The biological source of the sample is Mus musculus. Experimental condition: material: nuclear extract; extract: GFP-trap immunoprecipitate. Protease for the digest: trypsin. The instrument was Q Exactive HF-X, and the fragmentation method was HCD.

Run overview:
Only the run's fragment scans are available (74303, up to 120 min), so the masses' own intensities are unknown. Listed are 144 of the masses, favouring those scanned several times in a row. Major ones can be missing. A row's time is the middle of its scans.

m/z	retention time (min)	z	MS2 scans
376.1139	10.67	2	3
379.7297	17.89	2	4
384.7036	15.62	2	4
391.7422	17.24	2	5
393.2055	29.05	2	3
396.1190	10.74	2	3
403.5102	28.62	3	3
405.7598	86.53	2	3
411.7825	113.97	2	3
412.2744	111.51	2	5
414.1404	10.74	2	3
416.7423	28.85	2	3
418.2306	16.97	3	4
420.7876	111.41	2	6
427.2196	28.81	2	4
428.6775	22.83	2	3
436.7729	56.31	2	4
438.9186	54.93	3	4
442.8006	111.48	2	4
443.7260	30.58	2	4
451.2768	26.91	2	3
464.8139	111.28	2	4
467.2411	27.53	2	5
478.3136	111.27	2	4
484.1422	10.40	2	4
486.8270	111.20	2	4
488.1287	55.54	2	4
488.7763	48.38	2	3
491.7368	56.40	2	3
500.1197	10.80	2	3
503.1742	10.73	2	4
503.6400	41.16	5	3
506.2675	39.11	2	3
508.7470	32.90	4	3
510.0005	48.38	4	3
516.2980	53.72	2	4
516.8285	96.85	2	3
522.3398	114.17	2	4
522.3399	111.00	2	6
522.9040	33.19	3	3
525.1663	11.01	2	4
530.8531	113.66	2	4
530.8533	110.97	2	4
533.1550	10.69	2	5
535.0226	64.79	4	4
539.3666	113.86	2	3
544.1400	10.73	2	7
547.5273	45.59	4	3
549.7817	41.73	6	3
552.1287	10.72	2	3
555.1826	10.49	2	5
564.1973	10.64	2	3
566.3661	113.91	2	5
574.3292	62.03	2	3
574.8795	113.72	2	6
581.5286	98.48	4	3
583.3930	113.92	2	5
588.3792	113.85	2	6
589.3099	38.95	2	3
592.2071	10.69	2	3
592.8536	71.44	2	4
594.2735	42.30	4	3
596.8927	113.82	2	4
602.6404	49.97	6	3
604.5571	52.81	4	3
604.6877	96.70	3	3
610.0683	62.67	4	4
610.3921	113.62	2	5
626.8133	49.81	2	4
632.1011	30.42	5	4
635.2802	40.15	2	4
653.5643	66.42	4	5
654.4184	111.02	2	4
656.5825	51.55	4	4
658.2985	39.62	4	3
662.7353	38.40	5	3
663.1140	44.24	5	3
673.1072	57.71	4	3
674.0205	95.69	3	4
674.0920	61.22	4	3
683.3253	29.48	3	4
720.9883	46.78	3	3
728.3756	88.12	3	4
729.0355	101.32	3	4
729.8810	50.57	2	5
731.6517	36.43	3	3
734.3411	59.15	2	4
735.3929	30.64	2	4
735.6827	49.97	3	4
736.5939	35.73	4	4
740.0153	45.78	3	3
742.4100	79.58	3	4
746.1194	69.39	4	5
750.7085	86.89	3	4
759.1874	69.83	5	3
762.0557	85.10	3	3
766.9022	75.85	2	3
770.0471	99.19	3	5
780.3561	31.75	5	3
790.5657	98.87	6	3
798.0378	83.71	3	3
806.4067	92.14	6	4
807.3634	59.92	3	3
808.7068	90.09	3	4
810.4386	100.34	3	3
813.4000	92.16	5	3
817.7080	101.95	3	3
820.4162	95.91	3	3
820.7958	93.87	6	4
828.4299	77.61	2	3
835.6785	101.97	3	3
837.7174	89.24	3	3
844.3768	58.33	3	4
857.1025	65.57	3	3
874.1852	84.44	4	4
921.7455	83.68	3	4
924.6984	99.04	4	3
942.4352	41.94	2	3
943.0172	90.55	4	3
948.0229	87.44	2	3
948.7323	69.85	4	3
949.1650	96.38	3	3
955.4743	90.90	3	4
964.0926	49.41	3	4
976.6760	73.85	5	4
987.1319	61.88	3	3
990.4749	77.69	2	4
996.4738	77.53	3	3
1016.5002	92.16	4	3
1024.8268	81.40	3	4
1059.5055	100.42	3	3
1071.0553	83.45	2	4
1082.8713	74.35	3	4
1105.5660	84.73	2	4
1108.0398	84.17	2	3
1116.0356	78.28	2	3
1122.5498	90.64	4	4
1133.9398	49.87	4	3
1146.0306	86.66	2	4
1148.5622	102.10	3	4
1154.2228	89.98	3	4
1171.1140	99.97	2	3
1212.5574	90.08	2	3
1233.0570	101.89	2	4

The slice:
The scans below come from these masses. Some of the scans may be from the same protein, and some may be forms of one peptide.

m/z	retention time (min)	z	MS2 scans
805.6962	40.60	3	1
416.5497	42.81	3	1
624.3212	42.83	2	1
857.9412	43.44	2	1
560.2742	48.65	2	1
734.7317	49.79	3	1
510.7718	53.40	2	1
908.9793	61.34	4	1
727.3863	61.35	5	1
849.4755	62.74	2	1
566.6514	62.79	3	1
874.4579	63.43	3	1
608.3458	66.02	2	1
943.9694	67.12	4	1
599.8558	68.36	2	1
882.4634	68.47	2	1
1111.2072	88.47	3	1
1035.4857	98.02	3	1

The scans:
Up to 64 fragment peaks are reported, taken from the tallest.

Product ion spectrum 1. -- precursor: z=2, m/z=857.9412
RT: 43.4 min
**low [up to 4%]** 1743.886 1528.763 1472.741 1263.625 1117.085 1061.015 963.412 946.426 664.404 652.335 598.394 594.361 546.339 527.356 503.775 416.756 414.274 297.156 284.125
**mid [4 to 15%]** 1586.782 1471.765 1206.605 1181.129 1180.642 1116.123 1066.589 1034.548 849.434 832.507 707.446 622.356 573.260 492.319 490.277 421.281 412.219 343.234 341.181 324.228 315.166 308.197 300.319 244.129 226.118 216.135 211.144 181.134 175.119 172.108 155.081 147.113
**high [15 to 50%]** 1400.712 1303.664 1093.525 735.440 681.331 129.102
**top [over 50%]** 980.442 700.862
Interpreted peaks:
175.12	y1
211.14	int. PL
216.14	a2
226.12	b2-H2O
244.13	b2
284.13	int. DAP
297.16	b3-H2O
308.20	int. PPL
315.17	b3
324.23	int. PLL
412.22	b4
421.28	int. PPLL
594.36	a6
622.36	b6
652.34	y12++
681.33	y6
700.86	y13++
707.45	a7
735.44	b7
849.43	precursor-NH3++
963.41	y9-NH3
980.44	y9
1034.55	b10
1093.53	y10
1206.61	y11
1303.66	y12
1400.71	y13
1471.77	y14
1586.78	y15
Sequences that fit:
1. KDAPPLLPSDTGQGYR (prob. 0.99)
Protein: DNA methyltransferase 1-associated protein 1 (Dmap1, Q9JI44)

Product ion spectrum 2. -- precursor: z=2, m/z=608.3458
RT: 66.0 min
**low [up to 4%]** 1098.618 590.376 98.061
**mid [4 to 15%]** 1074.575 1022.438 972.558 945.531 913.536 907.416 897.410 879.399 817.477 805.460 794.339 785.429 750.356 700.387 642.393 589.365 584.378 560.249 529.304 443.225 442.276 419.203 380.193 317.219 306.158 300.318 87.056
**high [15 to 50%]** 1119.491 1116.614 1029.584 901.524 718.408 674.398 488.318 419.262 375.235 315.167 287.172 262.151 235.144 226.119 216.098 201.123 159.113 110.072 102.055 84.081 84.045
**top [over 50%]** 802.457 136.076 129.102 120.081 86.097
Interpreted peaks:
84.05	imm(Q-NH3)
86.10	imm(L/I)
159.11	a2
201.12	int. IS
216.10	int. SGA
226.12	b3-H2O
262.15	y2
287.17	a4
315.17	b4
375.24	y3
488.32	y4
674.40	y5
785.43	y6-NH3
802.46	y6
901.52	y7
972.56	y8
1029.58	y9
1116.61	y10
Sequences that fit:
1. VSGAVQWLISR (prob. 0.99)
Protein: Germinal-center associated nuclear protein (Mcm3ap, Q9WUU9)

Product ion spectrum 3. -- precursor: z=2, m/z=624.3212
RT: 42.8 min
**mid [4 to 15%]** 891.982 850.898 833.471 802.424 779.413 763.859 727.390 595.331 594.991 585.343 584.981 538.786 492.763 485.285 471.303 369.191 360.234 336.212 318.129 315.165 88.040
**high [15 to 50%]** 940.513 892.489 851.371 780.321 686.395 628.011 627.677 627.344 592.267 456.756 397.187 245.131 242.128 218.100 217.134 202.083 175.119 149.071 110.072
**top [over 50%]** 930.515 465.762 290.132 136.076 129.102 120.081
Interpreted peaks:
120.08	imm(F)
129.10	y1-H2O
290.13	a2
318.13	b2
456.76	y8-H2O++
465.76	y8++
471.30	y4
585.34	y5
686.40	y6
833.47	y7
930.52	y8
Sequences that fit:
1. WMPFTNPARK (prob. 0.99)
Protein: DNA methyltransferase 1-associated protein 1 (Dmap1, Q9JI44)

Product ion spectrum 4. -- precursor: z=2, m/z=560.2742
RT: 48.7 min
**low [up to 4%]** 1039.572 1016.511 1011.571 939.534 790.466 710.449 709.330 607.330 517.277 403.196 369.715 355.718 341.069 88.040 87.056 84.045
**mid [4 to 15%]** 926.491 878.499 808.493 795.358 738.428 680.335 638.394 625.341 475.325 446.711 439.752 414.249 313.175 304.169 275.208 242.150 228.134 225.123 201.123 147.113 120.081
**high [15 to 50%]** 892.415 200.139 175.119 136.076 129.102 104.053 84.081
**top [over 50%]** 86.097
Interpreted peaks:
86.10	imm(L/I)
87.06	a1
88.04	imm(D)
136.08	imm(Y)
175.12	y1
200.14	a2
228.13	b2
446.71	y7++
517.28	y4
680.34	y5
795.36	y6
892.42	y7
Sequences that fit:
1. NIPDYLNDR (prob. 0.99)
Protein: Germinal-center associated nuclear protein (Mcm3ap, Q9WUU9)

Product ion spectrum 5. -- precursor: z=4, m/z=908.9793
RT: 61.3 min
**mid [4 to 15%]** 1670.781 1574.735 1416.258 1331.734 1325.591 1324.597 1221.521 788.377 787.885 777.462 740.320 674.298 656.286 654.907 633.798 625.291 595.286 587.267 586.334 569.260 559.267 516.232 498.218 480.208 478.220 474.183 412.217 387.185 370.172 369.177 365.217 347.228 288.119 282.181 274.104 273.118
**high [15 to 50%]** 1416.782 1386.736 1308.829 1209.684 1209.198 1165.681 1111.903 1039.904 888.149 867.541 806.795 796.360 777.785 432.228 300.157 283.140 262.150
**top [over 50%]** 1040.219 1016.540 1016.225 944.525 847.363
Interpreted peaks:
274.10	int. GES
288.12	int. SEA
300.16	b3
347.23	y3
365.22	y8-NH3++
369.18	b4-H2O
387.19	b4
498.22	b5-H2O
516.23	b5
569.26	b6-H2O
587.27	b6
654.91	y13++
656.29	b7-H2O
674.30	b7
777.46	y22+++
867.54	y17++
944.53	y27+++
1016.23	y29+++
1039.90	y30+++
1111.90	y32+++
1165.68	y22++
1209.20	y23++
1308.83	y13
1386.74	b26-H2O++
1416.26	y27++
Sequences that fit:
1. LGESEASQGIEDSPFQHSPLSKPIVRPAAGSLLSK (prob. 0.90)
Protein: Germinal-center associated nuclear protein (Mcm3ap, Q9WUU9)

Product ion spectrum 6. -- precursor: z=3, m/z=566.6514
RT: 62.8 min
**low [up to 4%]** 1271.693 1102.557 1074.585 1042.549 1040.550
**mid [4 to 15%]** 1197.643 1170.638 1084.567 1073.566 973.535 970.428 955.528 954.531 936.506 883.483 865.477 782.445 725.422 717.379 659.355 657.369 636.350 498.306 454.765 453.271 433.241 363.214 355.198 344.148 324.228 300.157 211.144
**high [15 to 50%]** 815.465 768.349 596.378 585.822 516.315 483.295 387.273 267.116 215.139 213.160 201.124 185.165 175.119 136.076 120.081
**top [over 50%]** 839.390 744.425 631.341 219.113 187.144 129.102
Interpreted peaks:
175.12	y1
185.17	int. VL-CO
211.14	int. PI
213.16	int. VL
300.16	int. LEG
324.23	int. PIL
344.15	int. DEV
363.21	b7++
387.27	y3
433.24	b9-H2O++
453.27	int. PILE
483.30	b5
498.31	y4-H2O
516.32	y4
596.38	b6
631.34	y5
725.42	b7
744.43	y6
782.45	b8
815.47	y7
865.48	b9-H2O
883.48	b9
954.53	b10
955.53	y9-H2O
973.54	y9
1084.57	y10-H2O
1197.64	y11-H2O
Sequences that fit:
1. SGKPILEGTALDEVLR (prob. 0.99)
Protein: HAUS augmin-like complex subunit 3 (Haus3, Q8QZX2)

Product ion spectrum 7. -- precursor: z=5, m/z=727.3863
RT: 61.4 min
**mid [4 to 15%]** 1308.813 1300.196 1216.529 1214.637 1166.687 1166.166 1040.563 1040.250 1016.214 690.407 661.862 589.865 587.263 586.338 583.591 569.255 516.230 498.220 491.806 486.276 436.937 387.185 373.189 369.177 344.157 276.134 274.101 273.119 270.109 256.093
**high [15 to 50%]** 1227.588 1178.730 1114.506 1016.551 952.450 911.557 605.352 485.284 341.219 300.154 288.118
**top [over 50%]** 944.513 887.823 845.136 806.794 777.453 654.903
The same neutral mass as scan 5, at another charge and at about the same time. Recurring here: scan 5's b4, b5, b6, y13, y13++, y22+++, y27+++ and y29+++.
Interpreted peaks:
256.09	int. GES-H2O
270.11	int. SEA-H2O
273.12	int. SQG
274.10	int. GES
276.13	int. FQ
288.12	int. SEA
300.15	b3
344.16	int. ASQG
369.18	b4-H2O
373.19	int. PFQ
387.19	b4
436.94	y13+++
498.22	b5-H2O
516.23	b5
569.26	b6-H2O
587.26	b6
654.90	y13++
777.45	y22+++
887.82	y25+++
944.51	y27+++
1016.21	y29+++
1016.55	y29+++ isotope
1216.53	b12
1308.81	y13
Sequences that fit:
1. LGESEASQGIEDSPFQHSPLSKPIVRPAAGSLLSK (prob. 0.90)
Protein: Germinal-center associated nuclear protein (Mcm3ap, Q9WUU9)

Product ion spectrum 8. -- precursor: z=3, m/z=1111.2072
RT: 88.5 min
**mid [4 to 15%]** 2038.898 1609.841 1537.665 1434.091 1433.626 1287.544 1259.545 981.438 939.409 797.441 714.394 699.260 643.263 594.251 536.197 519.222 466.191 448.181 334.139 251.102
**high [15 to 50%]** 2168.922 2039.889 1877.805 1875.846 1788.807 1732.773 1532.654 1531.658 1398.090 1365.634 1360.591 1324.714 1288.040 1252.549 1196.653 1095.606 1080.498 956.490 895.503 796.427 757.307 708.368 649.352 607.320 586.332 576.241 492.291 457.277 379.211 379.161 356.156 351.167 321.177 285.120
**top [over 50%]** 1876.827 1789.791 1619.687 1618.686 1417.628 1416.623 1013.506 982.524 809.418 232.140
Interpreted peaks:
321.18	y3
649.35	y6
796.43	y7
895.50	y8
939.41	b19-NH3++
981.44	b9
982.52	y9
1080.50	b10
1095.61	y10
1196.65	y11
1252.55	b12
1324.71	y12
1365.63	b13
1537.67	b15
1609.84	y15
1876.83	b19-H2O
1877.81	b19-NH3
Sequences that fit:
1. VKFTGDDSMVGDIGDNAGDIQTLSVFNTLSSK (prob. 0.90)
Protein: Germinal-center associated nuclear protein (Mcm3ap, Q9WUU9)

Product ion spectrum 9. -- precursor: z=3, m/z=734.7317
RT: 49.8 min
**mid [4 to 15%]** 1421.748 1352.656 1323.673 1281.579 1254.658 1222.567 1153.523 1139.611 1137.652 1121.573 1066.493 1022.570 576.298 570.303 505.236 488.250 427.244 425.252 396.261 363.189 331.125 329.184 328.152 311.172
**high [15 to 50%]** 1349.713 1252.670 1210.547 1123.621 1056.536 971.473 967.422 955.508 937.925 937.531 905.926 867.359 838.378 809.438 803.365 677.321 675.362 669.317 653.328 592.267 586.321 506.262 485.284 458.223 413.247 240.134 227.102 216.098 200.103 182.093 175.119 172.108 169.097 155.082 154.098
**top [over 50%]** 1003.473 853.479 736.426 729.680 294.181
Interpreted peaks:
240.13	b2-H2O
294.18	y2
311.17	b3-H2O
328.15	int. PET
329.18	b3
396.26	int. KPAV
427.24	b8++
458.22	b4
488.25	y4-H2O
506.26	y4
586.32	b5
653.33	y5
675.36	y12++
853.48	b8
1022.57	y9
1123.62	y10
1252.67	y11
1349.71	y12
1421.75	b14
Sequences that fit:
1. KEAEKPAVPETAGIKFPDFK (prob. 0.99)
Protein: DNA methyltransferase 1-associated protein 1 (Dmap1, Q9JI44)

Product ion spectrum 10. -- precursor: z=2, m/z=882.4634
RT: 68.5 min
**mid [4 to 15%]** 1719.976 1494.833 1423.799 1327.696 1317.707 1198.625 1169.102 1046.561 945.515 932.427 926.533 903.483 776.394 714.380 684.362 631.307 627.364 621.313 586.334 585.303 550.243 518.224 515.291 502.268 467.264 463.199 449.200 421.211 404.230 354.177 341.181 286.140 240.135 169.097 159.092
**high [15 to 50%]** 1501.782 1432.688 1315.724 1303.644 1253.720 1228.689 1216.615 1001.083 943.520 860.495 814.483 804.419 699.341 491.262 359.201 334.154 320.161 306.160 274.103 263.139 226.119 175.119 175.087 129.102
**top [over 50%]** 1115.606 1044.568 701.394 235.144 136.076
Interpreted peaks:
136.08	imm(Y)
175.12	y1
235.14	a2
263.14	b2
274.10	int. GES
286.14	int. VGE
320.16	b3
404.23	y3
421.21	a4
449.20	b4
491.26	y4
518.22	b5-H2O
586.33	y5-H2O
631.31	b6-H2O
684.36	y6-NH3
701.39	y6
714.38	y13-NH3++
814.48	y7
932.43	b9-H2O
943.52	y8
1044.57	y9
1115.61	y10
1228.69	y11
1315.72	y12
1501.78	y14
Sequences that fit:
1. YVGESLATELPISTQR (prob. 0.99)
Protein: Germinal-center associated nuclear protein (Mcm3ap, Q9WUU9)
Probably mixed in: FWESPDTVSQLDSVR/2 at m/z 883.42, with b2 334.15, b3 463.20, y7 804.42, y11 1216.62, y12 1303.64, y13 1432.69

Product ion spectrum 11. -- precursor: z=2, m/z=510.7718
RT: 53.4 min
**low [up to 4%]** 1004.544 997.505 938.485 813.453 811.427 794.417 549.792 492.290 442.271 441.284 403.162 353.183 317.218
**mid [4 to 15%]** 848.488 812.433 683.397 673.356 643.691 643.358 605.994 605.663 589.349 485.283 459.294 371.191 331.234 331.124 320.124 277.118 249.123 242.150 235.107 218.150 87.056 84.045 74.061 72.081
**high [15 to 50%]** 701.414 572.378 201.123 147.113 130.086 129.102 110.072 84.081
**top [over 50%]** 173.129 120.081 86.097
Interpreted peaks:
84.05	imm(E-H2O)
84.08	imm(K-NH3)
86.10	imm(L/I)
120.08	imm(F)
129.10	y1-H2O
130.09	y1-NH3
147.11	y1
201.12	y2-NH3
218.15	y2
242.15	int. LQ
249.12	int. FE-CO
277.12	int. FE
320.12	b3
331.23	y3
353.18	int. ELQ-H2O
371.19	int. ELQ
441.28	y4-H2O
442.27	y4-NH3
459.29	y4
572.38	y5
701.41	y6
848.49	y7
Sequences that fit:
1. GDFELQIAK (prob. 0.99)
Protein: HAUS augmin-like complex subunit 3 (Haus3, Q8QZX2)

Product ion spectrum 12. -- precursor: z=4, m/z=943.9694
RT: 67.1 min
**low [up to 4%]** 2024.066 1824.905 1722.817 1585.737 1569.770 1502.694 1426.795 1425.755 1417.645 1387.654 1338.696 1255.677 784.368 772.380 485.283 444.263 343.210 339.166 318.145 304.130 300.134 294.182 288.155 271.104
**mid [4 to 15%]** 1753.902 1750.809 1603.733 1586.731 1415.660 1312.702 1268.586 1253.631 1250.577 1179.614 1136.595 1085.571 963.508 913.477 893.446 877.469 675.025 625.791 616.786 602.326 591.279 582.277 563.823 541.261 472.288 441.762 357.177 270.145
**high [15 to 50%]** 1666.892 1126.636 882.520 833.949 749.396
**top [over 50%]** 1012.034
Interpreted peaks:
270.15	int. PTA
288.16	int. VST
343.21	b3
357.18	int. PTAS
441.76	y8++
444.26	b4
472.29	y4
541.26	int. PGSLGE
563.82	y10++
582.28	b12-H2O++
591.28	b12++
602.33	b6
625.79	b13-H2O++
675.03	y20+++
749.40	b7
833.95	y16++
877.47	y17++
882.52	y8
893.45	b9
963.51	y19++
1012.03	y20++
1085.57	y21++
1126.64	y10
1179.61	y23++
1250.58	b13-H2O
1255.68	y11
1268.59	b13
1312.70	y12
1387.65	a14
1415.66	b14
1502.69	b15
1585.74	b16-H2O
1586.73	b16-H2O isotope
1603.73	b16
1666.89	y16
1722.82	a17
1750.81	b17
Sequences that fit:
1. RVSTSAFGSSNSSFSTFPTASPGSLGEPFPANKPSLR (prob. 0.99)
Protein: Germinal-center associated nuclear protein (Mcm3ap, Q9WUU9)

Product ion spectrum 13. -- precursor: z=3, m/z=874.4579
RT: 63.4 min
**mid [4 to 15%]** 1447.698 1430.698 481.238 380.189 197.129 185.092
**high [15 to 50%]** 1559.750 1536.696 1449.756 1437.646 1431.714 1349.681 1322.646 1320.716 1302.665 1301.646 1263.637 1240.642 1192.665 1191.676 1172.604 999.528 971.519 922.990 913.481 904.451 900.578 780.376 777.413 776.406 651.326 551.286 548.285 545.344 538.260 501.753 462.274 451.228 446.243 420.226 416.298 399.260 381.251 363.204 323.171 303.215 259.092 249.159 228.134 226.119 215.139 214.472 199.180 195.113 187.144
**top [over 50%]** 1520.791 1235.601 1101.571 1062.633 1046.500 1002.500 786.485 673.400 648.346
Interpreted peaks:
228.13	int. QV
249.16	a2
259.09	int. EE
303.22	y2
363.20	a3
416.30	y3
501.75	b8++
545.34	y4
551.29	b9++
648.35	b5
651.33	b11++
673.40	y5
780.38	b13++
786.49	y6
1002.50	b8
1062.63	y8
1101.57	b9
1172.60	b10
1191.68	y9
1301.65	b11
1320.72	y10
1430.70	b12
1431.71	b12 isotope
1449.76	y11
1520.79	y12
1559.75	b13
Sequences that fit:
1. LYNRTPEQVAEEEYLLQELRK (prob. 0.99)
Protein: DNA methyltransferase 1-associated protein 1 (Dmap1, Q9JI44)

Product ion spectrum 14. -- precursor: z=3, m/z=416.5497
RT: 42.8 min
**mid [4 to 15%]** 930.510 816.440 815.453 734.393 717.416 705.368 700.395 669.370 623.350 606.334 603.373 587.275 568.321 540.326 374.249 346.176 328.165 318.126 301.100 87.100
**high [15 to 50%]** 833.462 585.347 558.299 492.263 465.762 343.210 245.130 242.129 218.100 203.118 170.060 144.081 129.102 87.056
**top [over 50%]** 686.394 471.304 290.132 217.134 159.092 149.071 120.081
Same neutral mass as scan 3, in a different charge state and at about the same time. Recurring here: that scan's b2, y4, y5, y6, y7, y8 and y8++.
Interpreted peaks:
87.06	imm(N)
120.08	imm(F)
129.10	y1-H2O
159.09	imm(W)
217.13	int. PF-CO
245.13	int. PF
290.13	a2
318.13	b2
328.17	int. PFT-H2O
346.18	int. PFT
374.25	y3
465.76	y8++
471.30	y4
568.32	y5-NH3
585.35	y5
669.37	y6-NH3
686.39	y6
815.45	y7-H2O
816.44	y7-NH3
833.46	y7
930.51	y8
Sequences that fit:
1. WMPFTNPARK (prob. 0.99)
Protein: DNA methyltransferase 1-associated protein 1 (Dmap1, Q9JI44)

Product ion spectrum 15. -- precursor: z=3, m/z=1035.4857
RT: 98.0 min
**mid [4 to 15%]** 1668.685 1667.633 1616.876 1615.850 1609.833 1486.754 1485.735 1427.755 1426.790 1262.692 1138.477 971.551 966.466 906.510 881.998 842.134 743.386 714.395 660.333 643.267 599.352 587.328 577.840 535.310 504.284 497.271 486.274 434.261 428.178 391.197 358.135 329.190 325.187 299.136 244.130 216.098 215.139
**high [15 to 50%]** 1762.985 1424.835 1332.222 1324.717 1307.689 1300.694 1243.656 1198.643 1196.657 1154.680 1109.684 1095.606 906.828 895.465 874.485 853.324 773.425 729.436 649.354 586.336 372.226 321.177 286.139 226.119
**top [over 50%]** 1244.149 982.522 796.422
Against scan 8, this peptide measures about 227.16 Da lighter. Shared peaks include scan 8's y3, y6, y7, y9, y10, y11, y12 and y15. Moved by the same mass: that scan's b13 to 1138.48 (b11 here).
Interpreted peaks:
286.14	int. GDI
321.18	y3
358.14	int. GDNA
434.26	y4
535.31	y5
649.35	y6
796.42	y7
982.52	y9
1095.61	y10
1138.48	b11
1196.66	y11
1307.69	y12-NH3
1324.72	y12
1609.83	y15
1667.63	b17
Sequences that fit:
1. FTGDDSMVGDIGDNAGDIQTLSVFNTLSSK (prob. 0.90)
Protein: Germinal-center associated nuclear protein (Mcm3ap, Q9WUU9)

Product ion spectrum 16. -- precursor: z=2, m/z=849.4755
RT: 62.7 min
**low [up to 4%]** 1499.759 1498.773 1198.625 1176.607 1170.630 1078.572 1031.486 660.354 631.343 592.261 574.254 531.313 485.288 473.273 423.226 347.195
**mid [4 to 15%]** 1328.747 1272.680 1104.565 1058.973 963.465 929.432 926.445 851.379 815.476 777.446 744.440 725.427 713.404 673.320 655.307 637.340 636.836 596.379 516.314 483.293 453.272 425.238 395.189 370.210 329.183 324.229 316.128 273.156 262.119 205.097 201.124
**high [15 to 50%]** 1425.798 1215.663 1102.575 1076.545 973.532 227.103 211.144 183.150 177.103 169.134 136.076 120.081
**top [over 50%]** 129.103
Same neutral mass as scan 6, in a different charge state and at about the same time. The peaks in common include that scan's b5, b6, b7, y4, y5 and y9.
Interpreted peaks:
273.16	b3
324.23	int. PIL
370.21	b4
453.27	int. PILE
483.29	b5
516.31	y4
596.38	b6
631.34	y5
713.40	y13++
725.43	b7
777.45	y14++
973.53	y9
1102.58	y10
1198.63	y11-NH3
1215.66	y11
1328.75	y12
1425.80	y13
Sequences that fit:
1. SGKPILEGTALDEVLR (prob. 0.99)
Protein: HAUS augmin-like complex subunit 3 (Haus3, Q8QZX2)

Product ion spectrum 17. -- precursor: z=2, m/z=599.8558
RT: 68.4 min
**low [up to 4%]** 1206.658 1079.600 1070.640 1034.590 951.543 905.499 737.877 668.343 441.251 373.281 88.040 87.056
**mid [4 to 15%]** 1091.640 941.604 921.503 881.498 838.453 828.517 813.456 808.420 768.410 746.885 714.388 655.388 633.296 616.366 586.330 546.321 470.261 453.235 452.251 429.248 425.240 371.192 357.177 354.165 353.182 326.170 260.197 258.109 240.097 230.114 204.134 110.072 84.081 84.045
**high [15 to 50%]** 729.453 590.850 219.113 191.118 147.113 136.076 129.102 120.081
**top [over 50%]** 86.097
Interpreted peaks:
84.05	imm(E-H2O)
84.08	imm(K-NH3)
86.10	imm(L/I)
87.06	imm(N)
129.10	y1-H2O
147.11	y1
230.11	a2
240.10	b2-H2O
258.11	b2
260.20	y2
353.18	b3-H2O
354.17	b3-NH3
357.18	int. LNE
371.19	b3
373.28	y3
452.25	b4-H2O
453.24	b4-NH3
470.26	b4
590.85	precursor-H2O++
616.37	y5
729.45	y6
808.42	b7-H2O
828.52	y7
921.50	b8-H2O
941.60	y8
1034.59	b9-H2O
1070.64	y9
Sequences that fit:
1. QELVLNELIK (prob. 0.99)
Protein: HAUS augmin-like complex subunit 3 (Haus3, Q8QZX2)

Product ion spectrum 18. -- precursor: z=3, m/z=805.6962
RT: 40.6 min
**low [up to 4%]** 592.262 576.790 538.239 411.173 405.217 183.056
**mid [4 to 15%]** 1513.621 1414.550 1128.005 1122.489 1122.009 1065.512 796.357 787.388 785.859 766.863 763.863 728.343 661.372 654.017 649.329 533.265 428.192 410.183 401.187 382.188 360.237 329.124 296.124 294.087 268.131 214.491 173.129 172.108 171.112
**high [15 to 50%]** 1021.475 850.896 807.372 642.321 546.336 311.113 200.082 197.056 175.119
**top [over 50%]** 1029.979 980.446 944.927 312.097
Interpreted peaks: none
Sequences that fit: no peptide assigned

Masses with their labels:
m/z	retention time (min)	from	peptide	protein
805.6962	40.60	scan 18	unknown	-
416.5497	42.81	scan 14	WMPFTNPARK	Dmap1
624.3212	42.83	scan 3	WMPFTNPARK	Dmap1
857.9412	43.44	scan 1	KDAPPLLPSDTGQGYR	Dmap1
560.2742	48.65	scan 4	NIPDYLNDR	Mcm3ap
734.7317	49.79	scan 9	KEAEKPAVPETAGIKFPDFK	Dmap1
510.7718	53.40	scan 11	GDFELQIAK	Haus3
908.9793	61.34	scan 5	LGESEASQGIEDSPFQHSPLSKPIVRPAAGSLLSK	Mcm3ap
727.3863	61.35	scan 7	LGESEASQGIEDSPFQHSPLSKPIVRPAAGSLLSK	Mcm3ap
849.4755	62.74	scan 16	SGKPILEGTALDEVLR	Haus3
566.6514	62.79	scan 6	SGKPILEGTALDEVLR	Haus3
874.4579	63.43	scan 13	LYNRTPEQVAEEEYLLQELRK	Dmap1
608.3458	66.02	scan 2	VSGAVQWLISR	Mcm3ap
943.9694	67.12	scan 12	RVSTSAFGSSNSSFSTFPTASPGSLGEPFPANKPSLR	Mcm3ap
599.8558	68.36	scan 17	QELVLNELIK	Haus3
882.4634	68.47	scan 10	YVGESLATELPISTQR	Mcm3ap
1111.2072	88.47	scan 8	VKFTGDDSMVGDIGDNAGDIQTLSVFNTLSSK	Mcm3ap
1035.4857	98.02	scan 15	FTGDDSMVGDIGDNAGDIQTLSVFNTLSSK	Mcm3ap

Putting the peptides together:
- Scans 1, 3, 9, 13 and 14: 4 peptides of DNA methyltransferase 1-associated protein 1 (Dmap1, Q9JI44). These scans cover residues 66-81, 97-106, 233-253 and 297-316 of its 468 residues.
- Scans 2, 4, 5, 7, 8, 10, 12 and 15: 7 peptides of Germinal-center associated nuclear protein (Mcm3ap, Q9WUU9). These scans cover residues 230-266, 435-443, 514-548, 982-997, 1379-1410 and 1542-1552 of its 1971 residues.
- Scans 6, 11, 16 and 17: 3 peptides of HAUS augmin-like complex subunit 3 (Haus3, Q8QZX2). These scans cover residues 67-82, 354-362 and 370-379 of its 570 residues.